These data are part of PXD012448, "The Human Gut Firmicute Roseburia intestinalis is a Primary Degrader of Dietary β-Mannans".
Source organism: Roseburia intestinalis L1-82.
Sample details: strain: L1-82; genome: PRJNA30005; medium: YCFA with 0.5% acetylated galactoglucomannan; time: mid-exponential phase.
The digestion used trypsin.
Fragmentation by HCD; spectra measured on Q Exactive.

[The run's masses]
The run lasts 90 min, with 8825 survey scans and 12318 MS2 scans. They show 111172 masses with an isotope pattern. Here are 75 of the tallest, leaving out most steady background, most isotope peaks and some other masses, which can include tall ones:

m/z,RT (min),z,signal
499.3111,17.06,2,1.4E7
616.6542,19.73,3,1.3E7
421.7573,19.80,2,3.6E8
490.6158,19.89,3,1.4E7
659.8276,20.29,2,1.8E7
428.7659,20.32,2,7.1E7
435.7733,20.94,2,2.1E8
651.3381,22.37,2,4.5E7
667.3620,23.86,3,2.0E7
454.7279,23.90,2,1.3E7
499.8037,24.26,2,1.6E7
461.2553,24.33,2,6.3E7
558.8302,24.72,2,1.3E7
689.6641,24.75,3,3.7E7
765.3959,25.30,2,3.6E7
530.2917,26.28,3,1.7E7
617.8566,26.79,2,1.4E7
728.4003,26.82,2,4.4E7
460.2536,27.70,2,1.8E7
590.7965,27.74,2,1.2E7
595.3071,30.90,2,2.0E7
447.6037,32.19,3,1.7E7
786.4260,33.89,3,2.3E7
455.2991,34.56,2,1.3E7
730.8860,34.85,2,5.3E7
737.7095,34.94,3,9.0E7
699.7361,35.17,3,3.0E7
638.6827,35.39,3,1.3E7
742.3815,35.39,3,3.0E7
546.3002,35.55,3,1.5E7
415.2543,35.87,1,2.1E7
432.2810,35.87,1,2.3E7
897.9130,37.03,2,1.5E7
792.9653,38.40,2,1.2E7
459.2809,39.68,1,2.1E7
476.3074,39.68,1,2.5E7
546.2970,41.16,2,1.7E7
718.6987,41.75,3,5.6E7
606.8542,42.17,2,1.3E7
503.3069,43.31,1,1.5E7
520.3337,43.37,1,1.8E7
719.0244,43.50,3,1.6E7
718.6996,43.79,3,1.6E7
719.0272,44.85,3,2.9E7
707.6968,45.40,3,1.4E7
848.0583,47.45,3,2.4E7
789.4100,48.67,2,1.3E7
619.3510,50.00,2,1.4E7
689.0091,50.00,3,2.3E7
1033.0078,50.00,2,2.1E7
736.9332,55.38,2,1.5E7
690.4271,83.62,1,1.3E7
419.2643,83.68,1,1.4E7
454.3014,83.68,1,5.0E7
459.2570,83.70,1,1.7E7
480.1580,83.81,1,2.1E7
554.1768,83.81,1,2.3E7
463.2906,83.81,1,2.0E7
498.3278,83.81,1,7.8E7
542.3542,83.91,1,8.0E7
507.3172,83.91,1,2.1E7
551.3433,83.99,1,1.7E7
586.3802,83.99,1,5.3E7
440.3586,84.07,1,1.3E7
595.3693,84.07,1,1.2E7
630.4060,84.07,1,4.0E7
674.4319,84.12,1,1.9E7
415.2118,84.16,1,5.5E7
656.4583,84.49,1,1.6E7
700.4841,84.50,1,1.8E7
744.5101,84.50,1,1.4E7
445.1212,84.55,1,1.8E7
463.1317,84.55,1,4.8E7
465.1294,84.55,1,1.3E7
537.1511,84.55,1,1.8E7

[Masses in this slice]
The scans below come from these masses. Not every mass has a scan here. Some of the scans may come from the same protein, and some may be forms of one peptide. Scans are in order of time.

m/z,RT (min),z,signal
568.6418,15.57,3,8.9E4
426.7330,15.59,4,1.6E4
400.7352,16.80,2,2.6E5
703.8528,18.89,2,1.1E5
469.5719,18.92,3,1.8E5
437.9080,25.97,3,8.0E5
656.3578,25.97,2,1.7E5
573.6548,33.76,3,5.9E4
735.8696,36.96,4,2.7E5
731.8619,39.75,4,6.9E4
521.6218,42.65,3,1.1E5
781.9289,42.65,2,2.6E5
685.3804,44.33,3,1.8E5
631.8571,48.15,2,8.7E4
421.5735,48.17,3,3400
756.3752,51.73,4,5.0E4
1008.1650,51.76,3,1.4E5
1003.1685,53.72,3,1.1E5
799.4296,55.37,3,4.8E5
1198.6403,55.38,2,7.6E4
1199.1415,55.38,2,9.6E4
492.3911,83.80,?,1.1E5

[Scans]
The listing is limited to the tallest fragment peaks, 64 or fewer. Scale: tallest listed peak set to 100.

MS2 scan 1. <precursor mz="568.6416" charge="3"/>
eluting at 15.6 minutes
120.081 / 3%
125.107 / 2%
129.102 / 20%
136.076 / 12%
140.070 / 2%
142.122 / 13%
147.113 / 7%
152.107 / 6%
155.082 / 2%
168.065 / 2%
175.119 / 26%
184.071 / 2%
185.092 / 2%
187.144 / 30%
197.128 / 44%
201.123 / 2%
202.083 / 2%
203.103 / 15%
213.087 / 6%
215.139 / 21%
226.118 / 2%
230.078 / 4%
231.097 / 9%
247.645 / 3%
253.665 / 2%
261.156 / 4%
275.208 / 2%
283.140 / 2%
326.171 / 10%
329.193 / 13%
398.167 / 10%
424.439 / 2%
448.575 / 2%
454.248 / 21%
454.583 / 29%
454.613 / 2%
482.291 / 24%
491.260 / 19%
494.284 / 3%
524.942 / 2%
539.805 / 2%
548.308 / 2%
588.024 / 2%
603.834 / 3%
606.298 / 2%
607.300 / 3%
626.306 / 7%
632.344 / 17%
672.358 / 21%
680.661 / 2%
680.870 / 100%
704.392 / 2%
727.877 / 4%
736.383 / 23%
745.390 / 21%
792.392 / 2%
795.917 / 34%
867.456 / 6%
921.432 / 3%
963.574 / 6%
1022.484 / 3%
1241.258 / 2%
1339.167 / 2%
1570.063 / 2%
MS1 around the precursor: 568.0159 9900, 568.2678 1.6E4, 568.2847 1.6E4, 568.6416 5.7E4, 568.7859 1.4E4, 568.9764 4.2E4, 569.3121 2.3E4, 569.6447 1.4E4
Peak identities:
- 175.12: y1
- 494.28: y3
- 247.65: y3(2+)
- 963.57: y7
- 482.29: y7(2+)
- 539.81: y8(2+)
- 603.83: y9(2+)
- 632.34: y10(2+)
- 680.87: y11(2+)
- 454.25: y11(3+)
- 745.39: y12(2+)
- 795.92: y13(2+)
- 215.14: b2
- 606.30: y4-NH3
- 672.36: y11-NH3(2+)
- 736.38: y12-H2O(2+)
- 197.13: b2-H2O
- 326.17: b3-H2O
- 187.14: a2
- 155.08: int PG
- 203.10: int TE-CO
- 213.09: int TE-H2O
- 231.10: int TE
- 283.14: int PGQ
- 398.17: int PGQD
- 136.08: imm Y
- 454.58: y11(3+) iso1
Best match: ITEPGQDKLVEYRR
Estimated probability: 99%

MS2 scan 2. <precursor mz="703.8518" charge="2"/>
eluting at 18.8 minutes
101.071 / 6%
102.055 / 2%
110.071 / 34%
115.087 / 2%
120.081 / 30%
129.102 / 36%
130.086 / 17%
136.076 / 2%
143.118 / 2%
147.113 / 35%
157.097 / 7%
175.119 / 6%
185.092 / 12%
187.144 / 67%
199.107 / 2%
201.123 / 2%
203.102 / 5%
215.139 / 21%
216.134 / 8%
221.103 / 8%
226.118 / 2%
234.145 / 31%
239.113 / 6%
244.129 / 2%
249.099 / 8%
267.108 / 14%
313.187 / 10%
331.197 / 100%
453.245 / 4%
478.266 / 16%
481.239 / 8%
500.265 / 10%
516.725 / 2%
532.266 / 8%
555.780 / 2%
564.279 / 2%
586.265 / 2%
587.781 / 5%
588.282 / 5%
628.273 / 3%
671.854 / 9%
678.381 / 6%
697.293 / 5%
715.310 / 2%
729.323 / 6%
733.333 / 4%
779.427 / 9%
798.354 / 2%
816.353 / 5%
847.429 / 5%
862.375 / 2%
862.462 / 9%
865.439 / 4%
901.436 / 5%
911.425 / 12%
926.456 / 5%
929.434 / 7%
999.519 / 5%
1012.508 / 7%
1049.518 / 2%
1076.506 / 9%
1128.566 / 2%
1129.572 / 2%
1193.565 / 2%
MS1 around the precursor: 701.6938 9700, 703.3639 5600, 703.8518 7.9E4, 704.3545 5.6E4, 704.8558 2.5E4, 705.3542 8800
Peak identities:
- 147.11: y1
- 234.15: y2
- 331.20: y3
- 478.27: y4
- 678.38: y6
- 779.43: y7
- 926.46: y8
- 532.27: y9(2+)
- 215.14: b2
- 481.24: b4
- 628.27: b5
- 729.32: b6
- 816.35: b7
- 929.43: b8
- 1076.51: b9
- 129.10: y1-H2O
- 130.09: y1-NH3
- 216.13: y2-H2O
- 313.19: y3-H2O
- 862.46: y8-CH4SO
- 999.52: y9-CH4SO
- 500.27: y9-CH4SO(2+)
- 1128.57: y10-CH4SO
- 587.78: y10-H2O(2+)
- 564.28: b5-CH4SO
- 865.44: b8-CH4SO
- 911.43: b8-H2O
- 1012.51: b9-CH4SO
- 187.14: a2
- 453.25: a4
- 671.85: parent-CH4SO(2+)
- 157.10: int PS-CO
- 185.09: int PS
- 201.12: int SL
- 239.11: int EH-CO
- 249.10: int EH-H2O
- 267.11: int EH
- 102.06: imm E
- 110.07: imm H
- 120.08: imm F
- 588.28: y10-H2O(2+) iso1
- 1129.57: y10-CH4SO iso1
Best match: TIEHM(+15.99)TSLFPSK
Estimated probability: 99%

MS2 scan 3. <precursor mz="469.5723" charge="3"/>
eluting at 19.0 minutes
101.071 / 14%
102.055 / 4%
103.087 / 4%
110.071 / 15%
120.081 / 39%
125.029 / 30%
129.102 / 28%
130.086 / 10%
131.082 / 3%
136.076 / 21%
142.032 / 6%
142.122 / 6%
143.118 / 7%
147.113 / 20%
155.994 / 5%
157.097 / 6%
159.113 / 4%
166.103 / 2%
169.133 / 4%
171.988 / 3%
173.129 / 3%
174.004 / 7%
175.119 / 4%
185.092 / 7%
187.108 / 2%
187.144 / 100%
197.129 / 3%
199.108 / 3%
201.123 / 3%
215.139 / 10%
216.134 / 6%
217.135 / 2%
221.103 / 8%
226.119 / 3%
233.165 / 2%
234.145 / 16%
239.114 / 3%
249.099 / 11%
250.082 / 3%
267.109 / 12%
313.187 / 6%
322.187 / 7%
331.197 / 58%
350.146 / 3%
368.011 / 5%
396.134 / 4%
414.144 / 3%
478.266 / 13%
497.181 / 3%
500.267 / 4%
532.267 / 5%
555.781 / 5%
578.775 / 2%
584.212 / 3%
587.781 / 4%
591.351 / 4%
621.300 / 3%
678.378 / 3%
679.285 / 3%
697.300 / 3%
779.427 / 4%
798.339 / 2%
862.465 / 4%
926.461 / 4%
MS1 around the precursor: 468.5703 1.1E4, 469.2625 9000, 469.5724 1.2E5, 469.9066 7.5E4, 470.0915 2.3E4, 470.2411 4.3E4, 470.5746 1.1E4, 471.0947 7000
The same neutral mass as scan 2, at another charge and at about the same time. Shared peaks include that scan's y1, y2, y3, y4, y6, y7, y8 and y9(2+).
Peak identities:
- 147.11: y1
- 234.15: y2
- 331.20: y3
- 166.10: y3(2+)
- 478.27: y4
- 591.35: y5
- 678.38: y6
- 779.43: y7
- 926.46: y8
- 532.27: y9(2+)
- 215.14: b2
- 129.10: y1-H2O
- 130.09: y1-NH3
- 216.13: y2-H2O
- 313.19: y3-H2O
- 157.10: y3-H2O(2+)
- 862.47: y8-CH4SO
- 500.27: y9-CH4SO(2+)
- 587.78: y10-H2O(2+)
- 197.13: b2-H2O
- 798.34: b7-H2O
- 187.14: a2
- 173.13: int SL-CO
- 185.09: int PS
- 201.12: int SL
- 239.11: int EH-CO
- 249.10: int EH-H2O
- 267.11: int EH
- 396.13: int EHM(+15.99)-H2O
- 414.14: int EHM(+15.99)
- 102.06: imm E
- 110.07: imm H
- 120.08: imm F
Best match: TIEHM(+15.99)TSLFPSK
Estimated probability: 99%

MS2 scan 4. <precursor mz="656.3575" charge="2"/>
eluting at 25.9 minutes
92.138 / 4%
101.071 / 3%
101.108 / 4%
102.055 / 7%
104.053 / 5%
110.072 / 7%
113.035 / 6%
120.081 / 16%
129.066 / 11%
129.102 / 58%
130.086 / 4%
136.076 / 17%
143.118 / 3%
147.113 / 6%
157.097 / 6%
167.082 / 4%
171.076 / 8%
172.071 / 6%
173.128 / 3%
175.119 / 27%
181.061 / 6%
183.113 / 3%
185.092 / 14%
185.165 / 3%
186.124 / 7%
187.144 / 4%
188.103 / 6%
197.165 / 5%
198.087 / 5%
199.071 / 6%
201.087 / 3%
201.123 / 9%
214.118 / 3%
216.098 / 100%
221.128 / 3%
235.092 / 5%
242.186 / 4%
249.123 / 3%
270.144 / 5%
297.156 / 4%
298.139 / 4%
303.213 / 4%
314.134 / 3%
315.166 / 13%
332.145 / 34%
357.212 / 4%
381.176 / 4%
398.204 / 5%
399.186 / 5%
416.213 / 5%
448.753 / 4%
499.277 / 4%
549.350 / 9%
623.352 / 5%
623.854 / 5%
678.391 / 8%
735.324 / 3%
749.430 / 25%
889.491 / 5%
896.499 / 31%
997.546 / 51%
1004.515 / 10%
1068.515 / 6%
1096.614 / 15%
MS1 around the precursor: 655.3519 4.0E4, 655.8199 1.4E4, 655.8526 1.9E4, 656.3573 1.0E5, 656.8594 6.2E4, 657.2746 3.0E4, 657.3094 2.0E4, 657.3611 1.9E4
Peak identities:
- 175.12: y1
- 303.21: y2
- 549.35: y4
- 678.39: y5
- 749.43: y6
- 896.50: y7
- 448.75: y7(2+)
- 997.55: y8
- 499.28: y8(2+)
- 1096.61: y9
- 216.10: b2
- 315.17: b3
- 416.21: b4
- 198.09: b2-H2O
- 199.07: b2-NH3
- 297.16: b3-H2O
- 298.14: b3-NH3
- 398.20: b4-H2O
- 399.19: b4-NH3
- 188.10: a2
- 173.13: int VT-CO
- 183.11: int VT-H2O
- 186.12: int NV-CO
- 201.09: int AE
- 201.12: int VT
- 214.12: int NV
- 221.13: int TF-CO
- 249.12: int TF
- 101.11: imm K
- 102.06: imm E
- 120.08: imm F
Best match: TNVTFAEFVKR
Estimated probability: 99%

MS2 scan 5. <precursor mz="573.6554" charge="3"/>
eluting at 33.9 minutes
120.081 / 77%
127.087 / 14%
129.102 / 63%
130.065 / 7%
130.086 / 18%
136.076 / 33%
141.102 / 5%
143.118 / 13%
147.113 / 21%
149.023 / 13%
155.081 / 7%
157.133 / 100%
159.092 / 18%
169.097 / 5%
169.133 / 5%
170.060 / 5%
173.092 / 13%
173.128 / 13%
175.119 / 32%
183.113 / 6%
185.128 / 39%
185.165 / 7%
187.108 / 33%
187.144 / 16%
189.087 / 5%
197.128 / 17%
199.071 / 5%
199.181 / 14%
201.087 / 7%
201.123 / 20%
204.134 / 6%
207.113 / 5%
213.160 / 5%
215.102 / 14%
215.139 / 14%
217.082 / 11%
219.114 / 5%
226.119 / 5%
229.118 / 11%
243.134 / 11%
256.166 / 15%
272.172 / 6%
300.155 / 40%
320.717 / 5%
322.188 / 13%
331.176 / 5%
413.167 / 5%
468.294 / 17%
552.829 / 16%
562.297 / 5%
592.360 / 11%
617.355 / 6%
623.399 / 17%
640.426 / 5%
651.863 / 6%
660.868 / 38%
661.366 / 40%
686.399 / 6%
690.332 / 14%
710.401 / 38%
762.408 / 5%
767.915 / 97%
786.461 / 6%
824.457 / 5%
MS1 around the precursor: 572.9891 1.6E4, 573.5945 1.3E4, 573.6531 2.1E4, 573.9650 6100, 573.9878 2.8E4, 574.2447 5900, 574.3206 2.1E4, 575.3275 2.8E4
Peak identities:
- 175.12: y1
- 640.43: y5
- 320.72: y5(2+)
- 552.83: y9(2+)
- 617.36: y10(2+)
- 660.87: y11(2+)
- 710.40: y12(2+)
- 767.92: y13(2+)
- 824.46: y14(2+)
- 185.13: b2
- 300.16: b3
- 623.40: y5-NH3
- 786.46: y6-NH3
- 651.86: y11-H2O(2+)
- 157.13: a2
- 169.10: int VS-H2O
- 169.13: int PV-CO
- 185.17: int VL-CO
- 187.11: int VS
- 187.14: int TL-CO
- 189.09: int ST
- 197.13: int PV
- 199.07: int SE-H2O
- 201.12: int ID-CO
- 213.16: int VL
- 215.10: int DV
- 215.14: int TL
- 217.08: int SE
- 229.12: int ID
- 136.08: imm Y
- 661.37: y11(2+) iso1
Best match: AIDVSESTLYPVLRR
Estimated probability: 99%

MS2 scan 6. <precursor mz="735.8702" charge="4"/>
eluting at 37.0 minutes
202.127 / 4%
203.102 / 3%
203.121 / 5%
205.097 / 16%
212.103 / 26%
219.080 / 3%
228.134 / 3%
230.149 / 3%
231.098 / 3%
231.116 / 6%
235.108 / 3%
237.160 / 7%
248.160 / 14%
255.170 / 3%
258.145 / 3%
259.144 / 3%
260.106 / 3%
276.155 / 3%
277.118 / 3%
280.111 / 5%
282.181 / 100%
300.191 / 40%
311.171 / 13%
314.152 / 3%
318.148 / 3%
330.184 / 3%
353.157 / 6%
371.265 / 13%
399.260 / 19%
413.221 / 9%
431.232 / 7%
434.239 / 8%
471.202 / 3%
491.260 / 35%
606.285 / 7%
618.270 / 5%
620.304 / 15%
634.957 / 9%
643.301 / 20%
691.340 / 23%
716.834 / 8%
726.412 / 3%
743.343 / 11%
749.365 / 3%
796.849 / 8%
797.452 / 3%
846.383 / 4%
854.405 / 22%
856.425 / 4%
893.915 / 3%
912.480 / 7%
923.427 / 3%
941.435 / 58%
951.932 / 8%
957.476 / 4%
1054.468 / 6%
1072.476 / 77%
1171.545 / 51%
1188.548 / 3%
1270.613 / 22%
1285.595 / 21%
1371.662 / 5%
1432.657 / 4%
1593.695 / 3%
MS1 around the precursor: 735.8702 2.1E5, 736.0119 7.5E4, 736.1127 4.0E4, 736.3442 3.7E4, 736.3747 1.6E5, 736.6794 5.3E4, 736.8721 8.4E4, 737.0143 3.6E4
Peak identities:
- 276.16: y2
- 726.41: y6
- 797.45: y7
- 912.48: y8
- 353.16: b3
- 893.92: b16(2+)
- 258.15: y2-H2O
Best match: TNHLFM(+15.99)TGPSHTVFEAEIDASHILEK
Estimated probability: 60%

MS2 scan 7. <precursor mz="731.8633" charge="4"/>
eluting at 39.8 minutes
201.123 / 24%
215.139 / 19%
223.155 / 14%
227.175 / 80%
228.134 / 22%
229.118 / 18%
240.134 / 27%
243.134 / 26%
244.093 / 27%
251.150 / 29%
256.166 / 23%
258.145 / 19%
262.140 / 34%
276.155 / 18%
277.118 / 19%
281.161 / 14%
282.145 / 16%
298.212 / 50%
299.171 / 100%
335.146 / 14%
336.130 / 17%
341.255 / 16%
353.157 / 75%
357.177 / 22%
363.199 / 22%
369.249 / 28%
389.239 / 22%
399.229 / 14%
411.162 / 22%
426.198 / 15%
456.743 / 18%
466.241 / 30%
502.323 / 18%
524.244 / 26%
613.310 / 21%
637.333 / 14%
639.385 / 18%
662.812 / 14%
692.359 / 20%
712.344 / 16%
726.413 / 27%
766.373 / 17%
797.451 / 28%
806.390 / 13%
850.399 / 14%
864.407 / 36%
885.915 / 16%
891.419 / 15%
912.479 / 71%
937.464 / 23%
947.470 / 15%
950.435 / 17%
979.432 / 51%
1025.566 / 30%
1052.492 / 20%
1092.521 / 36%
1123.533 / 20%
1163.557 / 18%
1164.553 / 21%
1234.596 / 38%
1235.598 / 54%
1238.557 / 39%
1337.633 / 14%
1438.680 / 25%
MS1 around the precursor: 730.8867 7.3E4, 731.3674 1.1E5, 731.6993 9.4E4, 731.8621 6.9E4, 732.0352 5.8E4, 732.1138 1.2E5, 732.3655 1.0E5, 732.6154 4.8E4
Peak identities:
- 276.16: y2
- 389.24: y3
- 502.32: y4
- 639.39: y5
- 726.41: y6
- 797.45: y7
- 399.23: y7(2+)
- 912.48: y8
- 456.74: y8(2+)
- 1025.57: y9
- 353.16: b3
- 466.24: b4
- 613.31: b5
- 662.81: b12(2+)
- 712.34: b13(2+)
- 850.40: b15(2+)
- 885.92: b16(2+)
- 950.44: b17(2+)
- 258.15: y2-H2O
- 335.15: b3-H2O
- 336.13: b3-NH3
- 411.16: int DASH
Best match: TNHLFMTGPSHTVFEAEIDASHILEK
Estimated probability: 99%

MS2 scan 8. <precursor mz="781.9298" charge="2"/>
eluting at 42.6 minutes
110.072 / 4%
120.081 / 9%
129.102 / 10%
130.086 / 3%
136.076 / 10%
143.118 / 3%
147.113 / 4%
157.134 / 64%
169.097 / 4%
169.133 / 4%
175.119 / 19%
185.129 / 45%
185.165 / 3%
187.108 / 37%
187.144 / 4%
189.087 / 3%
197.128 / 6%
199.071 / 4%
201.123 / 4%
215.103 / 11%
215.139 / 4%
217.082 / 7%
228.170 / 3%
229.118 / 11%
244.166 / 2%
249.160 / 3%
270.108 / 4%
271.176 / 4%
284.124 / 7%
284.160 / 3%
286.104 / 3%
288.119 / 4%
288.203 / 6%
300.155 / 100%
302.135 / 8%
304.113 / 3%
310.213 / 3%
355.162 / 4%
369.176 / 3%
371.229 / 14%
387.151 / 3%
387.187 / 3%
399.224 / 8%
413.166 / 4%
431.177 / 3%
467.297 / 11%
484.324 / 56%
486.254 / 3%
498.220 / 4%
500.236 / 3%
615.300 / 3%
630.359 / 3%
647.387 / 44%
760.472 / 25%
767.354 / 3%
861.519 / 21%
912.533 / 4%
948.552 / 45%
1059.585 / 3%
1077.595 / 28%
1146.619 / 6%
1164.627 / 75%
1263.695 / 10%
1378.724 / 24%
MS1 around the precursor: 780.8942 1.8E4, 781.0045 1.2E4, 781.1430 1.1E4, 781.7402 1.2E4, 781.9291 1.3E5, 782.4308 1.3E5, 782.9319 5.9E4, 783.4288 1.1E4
Relative to scan 5, the neutral mass is about 156.10 Da lighter. Shared peaks include that scan's b2, b3 and y1. Shifted by that mass: scan 5's y5 to 484.32 (y4 here).
Peak identities:
- 175.12: y1
- 288.20: y2
- 484.32: y4
- 647.39: y5
- 760.47: y6
- 861.52: y7
- 948.55: y8
- 1077.60: y9
- 1164.63: y10
- 1263.70: y11
- 1378.72: y12
- 185.13: b2
- 300.16: b3
- 399.22: b4
- 486.25: b5
- 615.30: b6
- 271.18: y2-NH3
- 467.30: y4-NH3
- 630.36: y5-NH3
- 1059.59: y9-H2O
- 1146.62: y10-H2O
- 157.13: a2
- 371.23: a4
- 169.10: int VS-H2O
- 169.13: int PV-CO
- 187.11: int VS
- 187.14: int TL-CO
- 189.09: int ST
- 197.13: int PV
- 199.07: int SE-H2O
- 201.12: int ID-CO
- 215.10: int DV
- 215.14: int TL
- 217.08: int SE
- 229.12: int ID
- 284.12: int DVS-H2O
- 286.10: int SES-H2O
- 302.14: int DVS
- 304.11: int SES
- 310.21: int PVL
- 431.18: int DVSE
- 136.08: imm Y
Best match: AIDVSESTLYPVLR
Estimated probability: 99%

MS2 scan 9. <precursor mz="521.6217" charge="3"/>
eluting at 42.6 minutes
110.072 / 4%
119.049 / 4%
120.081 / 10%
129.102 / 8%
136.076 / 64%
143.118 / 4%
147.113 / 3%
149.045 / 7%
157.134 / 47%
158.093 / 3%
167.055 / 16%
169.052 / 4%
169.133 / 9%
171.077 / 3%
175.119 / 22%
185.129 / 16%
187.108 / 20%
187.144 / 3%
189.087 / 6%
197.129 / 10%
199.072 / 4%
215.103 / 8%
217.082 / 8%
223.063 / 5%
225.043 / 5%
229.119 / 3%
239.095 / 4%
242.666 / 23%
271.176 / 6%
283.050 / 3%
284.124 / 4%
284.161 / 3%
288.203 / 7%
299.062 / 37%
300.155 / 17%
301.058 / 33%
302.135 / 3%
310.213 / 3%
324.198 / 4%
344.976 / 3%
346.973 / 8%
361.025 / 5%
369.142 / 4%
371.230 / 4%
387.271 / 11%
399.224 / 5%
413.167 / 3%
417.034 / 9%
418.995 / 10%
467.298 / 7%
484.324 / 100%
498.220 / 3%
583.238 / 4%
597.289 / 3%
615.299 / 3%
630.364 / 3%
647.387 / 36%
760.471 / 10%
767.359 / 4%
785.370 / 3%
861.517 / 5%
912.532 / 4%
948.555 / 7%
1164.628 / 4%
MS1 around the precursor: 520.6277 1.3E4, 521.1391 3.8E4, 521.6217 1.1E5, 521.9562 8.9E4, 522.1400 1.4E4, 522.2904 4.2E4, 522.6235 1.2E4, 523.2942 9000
The same neutral mass as scan 8, in a different charge state and at about the same time. Shared peaks include that scan's y1, y2, y4, y5, y6, y7, y8 and y10.
Peak identities:
- 175.12: y1
- 288.20: y2
- 387.27: y3
- 484.32: y4
- 242.67: y4(2+)
- 647.39: y5
- 324.20: y5(2+)
- 760.47: y6
- 861.52: y7
- 948.56: y8
- 1164.63: y10
- 185.13: b2
- 300.16: b3
- 399.22: b4
- 615.30: b6
- 158.09: y1-NH3
- 271.18: y2-NH3
- 467.30: y4-NH3
- 630.36: y5-NH3
- 597.29: b6-H2O
- 785.37: b8-H2O
- 157.13: a2
- 371.23: a4
- 169.13: int PV-CO
- 171.08: int ST-H2O
- 187.11: int VS
- 189.09: int ST
- 197.13: int PV
- 199.07: int SE-H2O
- 215.10: int DV
- 217.08: int SE
- 229.12: int ID
- 284.12: int DVS-H2O
- 302.14: int DVS
- 310.21: int PVL
- 136.08: imm Y
Best match: AIDVSESTLYPVLR
Estimated probability: 99%

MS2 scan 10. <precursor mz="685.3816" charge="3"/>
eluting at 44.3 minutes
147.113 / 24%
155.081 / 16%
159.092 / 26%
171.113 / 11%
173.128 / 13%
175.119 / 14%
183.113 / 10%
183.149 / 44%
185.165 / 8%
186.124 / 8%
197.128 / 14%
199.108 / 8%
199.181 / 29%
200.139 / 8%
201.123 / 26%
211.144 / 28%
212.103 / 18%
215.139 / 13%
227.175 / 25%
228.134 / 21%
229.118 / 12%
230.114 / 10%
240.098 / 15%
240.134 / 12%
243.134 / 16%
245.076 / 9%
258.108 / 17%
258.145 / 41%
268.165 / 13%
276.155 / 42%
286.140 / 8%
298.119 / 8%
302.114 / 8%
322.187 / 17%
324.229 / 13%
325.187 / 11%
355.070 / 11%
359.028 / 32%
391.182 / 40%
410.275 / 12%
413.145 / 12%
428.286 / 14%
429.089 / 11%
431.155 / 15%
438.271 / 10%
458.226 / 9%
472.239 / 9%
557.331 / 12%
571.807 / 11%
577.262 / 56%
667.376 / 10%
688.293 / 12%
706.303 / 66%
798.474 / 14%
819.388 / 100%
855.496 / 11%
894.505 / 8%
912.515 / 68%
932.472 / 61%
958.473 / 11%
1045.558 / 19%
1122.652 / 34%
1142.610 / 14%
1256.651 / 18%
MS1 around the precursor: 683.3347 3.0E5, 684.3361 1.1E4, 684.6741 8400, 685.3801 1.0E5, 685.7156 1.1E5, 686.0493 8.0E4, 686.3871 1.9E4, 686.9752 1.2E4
Peak identities:
- 147.11: y1
- 276.16: y2
- 391.18: y3
- 577.26: y4
- 706.30: y5
- 819.39: y6
- 932.47: y7
- 1045.56: y8
- 1142.61: y9
- 571.81: y9(2+)
- 1256.65: y11
- 428.29: b4
- 557.33: b5
- 798.47: b7
- 855.50: b8
- 912.52: b9
- 1122.65: b11
- 258.15: y2-H2O
- 688.29: y5-H2O
- 458.23: y7-NH3(2+)
- 211.14: b2-NH3
- 410.28: b4-H2O
- 667.38: b6-H2O
- 894.51: b9-H2O
- 155.08: int GP
- 171.11: int IG
- 173.13: int VT-CO
- 183.11: int VT-H2O
- 199.18: int LL-CO
- 201.12: int VT
- 212.10: int GGP
- 215.14: int IE-CO
- 227.18: int LL
- 228.13: int IGG
- 229.12: int VE
- 230.11: int EQ-CO
- 240.10: int EQ-H2O
- 243.13: int IE
- 245.08: int DE
- 258.11: int EQ
- 268.17: int GPL
- 302.11: int WD
- 324.23: int PLL
- 325.19: int IGGP
- 413.15: int EWD-H2O
- 431.16: int EWD
- 159.09: imm W
Best match: KVTVEQIGGPLLIEWDEK
Estimated probability: 99%

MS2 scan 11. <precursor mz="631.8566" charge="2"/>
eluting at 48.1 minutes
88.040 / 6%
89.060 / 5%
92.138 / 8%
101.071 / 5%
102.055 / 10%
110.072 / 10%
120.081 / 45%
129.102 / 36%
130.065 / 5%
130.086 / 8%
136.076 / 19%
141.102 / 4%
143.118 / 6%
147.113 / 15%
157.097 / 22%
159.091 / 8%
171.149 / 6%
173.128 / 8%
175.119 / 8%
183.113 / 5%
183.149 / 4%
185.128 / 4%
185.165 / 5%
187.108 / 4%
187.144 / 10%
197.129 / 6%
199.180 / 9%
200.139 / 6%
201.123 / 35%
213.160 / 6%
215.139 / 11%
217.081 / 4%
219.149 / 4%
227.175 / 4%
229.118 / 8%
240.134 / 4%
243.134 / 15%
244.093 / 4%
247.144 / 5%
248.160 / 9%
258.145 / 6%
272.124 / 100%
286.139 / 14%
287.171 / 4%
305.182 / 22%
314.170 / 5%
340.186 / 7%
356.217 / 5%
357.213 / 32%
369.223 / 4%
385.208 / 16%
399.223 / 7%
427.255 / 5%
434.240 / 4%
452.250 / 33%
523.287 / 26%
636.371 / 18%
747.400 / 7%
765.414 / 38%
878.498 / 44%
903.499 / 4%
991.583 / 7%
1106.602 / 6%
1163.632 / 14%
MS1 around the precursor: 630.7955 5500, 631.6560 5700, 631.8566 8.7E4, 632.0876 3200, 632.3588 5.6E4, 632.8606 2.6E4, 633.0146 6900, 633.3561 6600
Peak identities:
- 147.11: y1
- 248.16: y2
- 305.18: y3
- 452.25: y4
- 523.29: y5
- 636.37: y6
- 765.41: y7
- 878.50: y8
- 991.58: y9
- 1106.60: y10
- 1163.63: y11
- 157.10: b2
- 272.12: b3
- 385.21: b4
- 130.09: y1-NH3
- 287.17: y3-H2O
- 434.24: y4-H2O
- 747.40: y7-H2O
- 129.10: a2
- 357.21: a4
- 185.13: int IA
- 199.18: int II-CO
- 201.12: int DI-CO
- 215.14: int IE-CO
- 227.18: int II
- 229.12: int DI
- 243.13: int IE
- 286.14: int GDI
- 314.17: int EIA
- 356.22: int IIE
- 399.22: int GDII
- 427.26: int IEIA
- 88.04: imm D
- 102.06: imm E
- 120.08: imm F
Best match: VGDIIEIAFGTK
Estimated probability: 99%

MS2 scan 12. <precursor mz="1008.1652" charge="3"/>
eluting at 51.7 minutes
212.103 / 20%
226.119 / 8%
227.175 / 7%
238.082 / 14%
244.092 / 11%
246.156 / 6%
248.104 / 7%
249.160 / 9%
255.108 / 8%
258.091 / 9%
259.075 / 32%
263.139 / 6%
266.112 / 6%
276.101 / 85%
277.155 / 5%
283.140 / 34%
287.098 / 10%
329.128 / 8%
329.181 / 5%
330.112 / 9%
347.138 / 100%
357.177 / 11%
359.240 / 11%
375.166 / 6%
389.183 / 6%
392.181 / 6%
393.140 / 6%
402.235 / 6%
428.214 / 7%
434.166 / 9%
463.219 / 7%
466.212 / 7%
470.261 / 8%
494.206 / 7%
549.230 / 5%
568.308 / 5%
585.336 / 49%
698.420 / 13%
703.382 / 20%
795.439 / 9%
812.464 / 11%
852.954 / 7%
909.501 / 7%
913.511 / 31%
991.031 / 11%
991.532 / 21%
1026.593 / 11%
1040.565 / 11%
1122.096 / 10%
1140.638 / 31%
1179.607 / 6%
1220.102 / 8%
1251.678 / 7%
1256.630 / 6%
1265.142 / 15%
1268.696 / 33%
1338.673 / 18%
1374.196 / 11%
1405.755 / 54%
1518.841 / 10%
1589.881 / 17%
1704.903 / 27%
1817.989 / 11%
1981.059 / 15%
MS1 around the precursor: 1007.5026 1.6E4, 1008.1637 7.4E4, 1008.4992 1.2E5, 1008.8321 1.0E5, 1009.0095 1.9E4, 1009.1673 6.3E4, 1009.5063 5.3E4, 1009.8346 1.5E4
Peak identities:
- 246.16: y2
- 359.24: y3
- 585.34: y5
- 698.42: y6
- 812.46: y7
- 913.51: y8
- 1026.59: y9
- 1140.64: y10
- 1268.70: y11
- 1405.76: y12
- 703.38: y12(2+)
- 1518.84: y13
- 1589.88: y14
- 795.44: y14(2+)
- 1704.90: y15
- 852.95: y15(2+)
- 1817.99: y16
- 909.50: y16(2+)
- 1981.06: y17
- 991.03: y17(2+)
- 1040.57: y18(2+)
- 1122.10: y19(2+)
- 1179.61: y20(2+)
- 1265.14: y22(2+)
- 1338.67: y23(2+)
- 1374.20: y24(2+)
- 276.10: b2
- 347.14: b3
- 494.21: b4
- 568.31: y5-NH3
- 1251.68: y11-NH3
- 1256.63: y22-NH3(2+)
- 212.10: b2-CH4SO
- 258.09: b2-H2O
- 259.08: b2-NH3
- 283.14: b3-CH4SO
- 329.13: b3-H2O
- 330.11: b3-NH3
- 248.10: a2
- 466.21: a4
- 249.16: int YI-CO
- 263.14: int YV
- 277.16: int YI
- 287.10: int GND
- 329.18: int NIT
- 392.18: int YID
- 393.14: int NDY
- 434.17: int FGND
- 463.22: int YIDA
- 991.53: y17(2+) iso1
Best match: M(+15.99)QAFGNDYVYIDAIHQNITNLPELAR
Estimated probability: 99%

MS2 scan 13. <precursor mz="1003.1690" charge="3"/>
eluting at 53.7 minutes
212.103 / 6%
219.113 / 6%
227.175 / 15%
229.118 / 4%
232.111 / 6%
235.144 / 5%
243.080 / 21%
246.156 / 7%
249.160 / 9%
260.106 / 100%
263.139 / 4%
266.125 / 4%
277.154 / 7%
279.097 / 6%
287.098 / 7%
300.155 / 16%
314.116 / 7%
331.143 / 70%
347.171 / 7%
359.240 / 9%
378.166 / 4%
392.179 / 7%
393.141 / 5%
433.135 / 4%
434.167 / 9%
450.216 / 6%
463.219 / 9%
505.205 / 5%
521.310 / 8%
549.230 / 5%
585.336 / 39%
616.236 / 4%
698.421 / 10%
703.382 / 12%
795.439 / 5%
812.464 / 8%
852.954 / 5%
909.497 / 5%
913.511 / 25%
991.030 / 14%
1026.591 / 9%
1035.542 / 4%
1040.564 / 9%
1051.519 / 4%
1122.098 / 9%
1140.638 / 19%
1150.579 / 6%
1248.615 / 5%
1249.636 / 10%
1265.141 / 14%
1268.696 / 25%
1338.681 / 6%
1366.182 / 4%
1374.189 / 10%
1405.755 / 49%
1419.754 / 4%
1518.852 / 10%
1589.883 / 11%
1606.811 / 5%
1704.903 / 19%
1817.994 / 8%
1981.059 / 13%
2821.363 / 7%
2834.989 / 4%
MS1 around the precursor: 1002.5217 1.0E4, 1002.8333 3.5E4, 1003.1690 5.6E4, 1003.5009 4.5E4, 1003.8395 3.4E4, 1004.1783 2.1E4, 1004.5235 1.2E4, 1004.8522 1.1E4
Peak identities:
- 246.16: y2
- 359.24: y3
- 585.34: y5
- 698.42: y6
- 812.46: y7
- 913.51: y8
- 1026.59: y9
- 1140.64: y10
- 1268.70: y11
- 1405.76: y12
- 703.38: y12(2+)
- 1518.85: y13
- 1589.88: y14
- 795.44: y14(2+)
- 1704.90: y15
- 852.95: y15(2+)
- 1817.99: y16
- 909.50: y16(2+)
- 1981.06: y17
- 991.03: y17(2+)
- 1040.56: y18(2+)
- 1122.10: y19(2+)
- 1265.14: y22(2+)
- 1338.68: y23(2+)
- 1374.19: y24(2+)
- 260.11: b2
- 331.14: b3
- 243.08: b2-NH3
- 314.12: b3-NH3
- 232.11: a2
- 219.11: int AF
- 229.12: int ID
- 235.14: int YV-CO
- 249.16: int YI-CO
- 263.14: int YV
- 266.13: int HQ
- 277.15: int YI
- 279.10: int DY
- 287.10: int GND
- 300.16: int IDA
- 347.17: int QAF
- 378.17: int DYV
- 392.18: int YID
- 393.14: int NDY
- 434.17: int FGND
- 463.22: int YIDA
Best match: MQAFGNDYVYIDAIHQNITNLPELAR as its M+1 isotope
Estimated probability: 99%

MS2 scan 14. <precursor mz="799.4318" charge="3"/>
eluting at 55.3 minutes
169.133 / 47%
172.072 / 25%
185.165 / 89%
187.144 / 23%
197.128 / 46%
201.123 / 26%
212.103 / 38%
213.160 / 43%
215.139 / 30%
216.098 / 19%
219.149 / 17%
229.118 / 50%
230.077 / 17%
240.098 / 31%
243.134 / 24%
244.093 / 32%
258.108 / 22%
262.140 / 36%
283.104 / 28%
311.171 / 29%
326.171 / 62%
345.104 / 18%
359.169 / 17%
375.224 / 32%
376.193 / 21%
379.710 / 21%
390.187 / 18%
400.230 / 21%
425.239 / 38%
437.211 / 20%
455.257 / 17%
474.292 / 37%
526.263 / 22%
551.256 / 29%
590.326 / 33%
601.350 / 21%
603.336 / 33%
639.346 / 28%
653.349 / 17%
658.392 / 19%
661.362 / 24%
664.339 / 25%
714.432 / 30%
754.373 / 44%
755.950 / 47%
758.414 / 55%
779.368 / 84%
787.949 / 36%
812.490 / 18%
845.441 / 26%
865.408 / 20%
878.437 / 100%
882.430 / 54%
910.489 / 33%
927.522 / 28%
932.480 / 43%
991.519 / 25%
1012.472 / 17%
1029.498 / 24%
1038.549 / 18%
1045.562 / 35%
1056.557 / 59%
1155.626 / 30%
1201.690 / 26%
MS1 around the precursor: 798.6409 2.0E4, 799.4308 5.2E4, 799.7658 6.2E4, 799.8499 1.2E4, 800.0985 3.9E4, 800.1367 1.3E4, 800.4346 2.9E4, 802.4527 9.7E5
Peak identities:
- 262.14: y2
- 375.22: y3
- 474.29: y4
- 603.34: y5
- 400.23: y7(2+)
- 927.52: y8
- 1056.56: y9
- 1155.63: y10
- 213.16: b2
- 910.49: y8-NH3
- 455.26: y8-H2O(2+)
- 1038.55: y9-H2O
- 878.44: y15-NH3(2+)
- 185.17: a2
- 311.17: int PVN
- 326.17: int PVE
- 425.24: int PVEV
- 526.26: int PVNTN
- 639.35: int PVNTNL
- 653.35: int PVEVLD
Best match: VIPVNTNLDQFVEQPVEVLDK
Estimated probability: 90%

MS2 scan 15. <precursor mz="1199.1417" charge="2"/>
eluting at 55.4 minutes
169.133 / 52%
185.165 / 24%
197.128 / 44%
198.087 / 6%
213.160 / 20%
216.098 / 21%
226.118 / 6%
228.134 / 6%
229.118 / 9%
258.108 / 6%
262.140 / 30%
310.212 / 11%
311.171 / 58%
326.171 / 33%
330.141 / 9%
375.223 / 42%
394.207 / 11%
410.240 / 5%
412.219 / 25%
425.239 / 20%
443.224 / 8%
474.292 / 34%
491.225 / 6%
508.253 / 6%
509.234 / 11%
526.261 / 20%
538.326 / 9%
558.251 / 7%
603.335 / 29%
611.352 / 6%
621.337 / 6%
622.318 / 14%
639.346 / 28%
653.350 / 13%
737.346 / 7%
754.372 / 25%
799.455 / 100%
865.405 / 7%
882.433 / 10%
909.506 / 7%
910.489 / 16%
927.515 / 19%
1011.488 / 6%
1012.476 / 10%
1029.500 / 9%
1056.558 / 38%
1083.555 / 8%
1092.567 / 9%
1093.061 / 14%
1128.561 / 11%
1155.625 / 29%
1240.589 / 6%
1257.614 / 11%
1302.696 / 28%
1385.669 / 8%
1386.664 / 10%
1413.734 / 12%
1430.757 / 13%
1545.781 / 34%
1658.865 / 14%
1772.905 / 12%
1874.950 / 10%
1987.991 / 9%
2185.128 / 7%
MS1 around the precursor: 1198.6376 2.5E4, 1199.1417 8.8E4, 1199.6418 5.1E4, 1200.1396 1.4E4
Peak identities:
- 262.14: y2
- 375.22: y3
- 474.29: y4
- 603.34: y5
- 799.46: y7
- 927.52: y8
- 1056.56: y9
- 1155.63: y10
- 1302.70: y11
- 1430.76: y12
- 1545.78: y13
- 1658.87: y14
- 1772.91: y15
- 1987.99: y17
- 1092.57: y19(2+)
- 213.16: b2
- 310.21: b3
- 909.51: y8-H2O
- 910.49: y8-NH3
- 1413.73: y12-NH3
- 1083.56: y19-H2O(2+)
- 185.17: a2
- 169.13: int PV-CO
- 197.13: int PV
- 198.09: int NT-H2O
- 216.10: int NT
- 226.12: int QP
- 228.13: int NL
- 229.12: int LD
- 258.11: int EQ
- 311.17: int PVN
- 326.17: int PVE
- 330.14: int NTN
- 412.22: int PVNT
- 425.24: int PVEV
- 443.22: int NTNL
- 526.26: int PVNTN
- 538.33: int PVEVL
- 639.35: int PVNTNL
- 653.35: int PVEVLD
- 1093.06: y19(2+) iso1
Best match: VIPVNTNLDQFVEQPVEVLDK as its M+1 isotope
Estimated probability: 98%

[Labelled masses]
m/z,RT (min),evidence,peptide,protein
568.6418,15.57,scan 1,ITEPGQDKLVEYRR,"Transcriptional regulator, PadR family (C7G6H6)"
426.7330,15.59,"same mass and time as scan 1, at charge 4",ITEPGQDKLVEYRR,"Transcriptional regulator, PadR family (C7G6H6)"
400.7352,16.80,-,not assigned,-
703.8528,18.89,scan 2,TIEHM(+15.99)TSLFPSK,dapF
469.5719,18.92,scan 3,TIEHM(+15.99)TSLFPSK,dapF
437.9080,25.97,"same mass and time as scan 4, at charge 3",TNVTFAEFVKR,dapF
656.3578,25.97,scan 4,TNVTFAEFVKR,dapF
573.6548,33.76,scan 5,AIDVSESTLYPVLRR,"Transcriptional regulator, PadR family (C7G6H6)"
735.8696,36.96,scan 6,TNHLFM(+15.99)TGPSHTVFEAEIDASHILEK (uncertain),"dapF, if the peptide is right"
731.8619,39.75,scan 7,TNHLFMTGPSHTVFEAEIDASHILEK,dapF
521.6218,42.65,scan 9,AIDVSESTLYPVLR,"Transcriptional regulator, PadR family (C7G6H6)"
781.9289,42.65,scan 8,AIDVSESTLYPVLR,"Transcriptional regulator, PadR family (C7G6H6)"
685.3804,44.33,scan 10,KVTVEQIGGPLLIEWDEK,dapF
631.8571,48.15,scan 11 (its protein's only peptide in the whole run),VGDIIEIAFGTK,rqcP (rests on one peptide)
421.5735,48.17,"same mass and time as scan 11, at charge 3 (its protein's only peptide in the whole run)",VGDIIEIAFGTK,rqcP (rests on one peptide)
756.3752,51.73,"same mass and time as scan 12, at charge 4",M(+15.99)QAFGNDYVYIDAIHQNITNLPELAR,dapF
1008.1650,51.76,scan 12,M(+15.99)QAFGNDYVYIDAIHQNITNLPELAR,dapF
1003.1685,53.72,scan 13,MQAFGNDYVYIDAIHQNITNLPELAR as its M+1 isotope,dapF
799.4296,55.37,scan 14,VIPVNTNLDQFVEQPVEVLDK,dapF
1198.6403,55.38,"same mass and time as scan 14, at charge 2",VIPVNTNLDQFVEQPVEVLDK,dapF
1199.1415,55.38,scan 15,VIPVNTNLDQFVEQPVEVLDK as its M+1 isotope,dapF
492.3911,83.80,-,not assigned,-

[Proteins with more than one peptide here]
- Scans 1, 5, 8 and 9: 3 peptides of Transcriptional regulator, PadR family (RIL182_01084, C7G6H6). These scans cover residues 37-51 and 75-88 of its 106 residues.
- Scans 2, 3, 4, 7, 10, 12, 13, 14 and 15: 6 peptides of Diaminopimelate epimerase (dapF, C7GD72). These scans cover residues 10-35, 133-153, 185-207 and 245-288 of its 288 residues. Scan 6 may belong here too.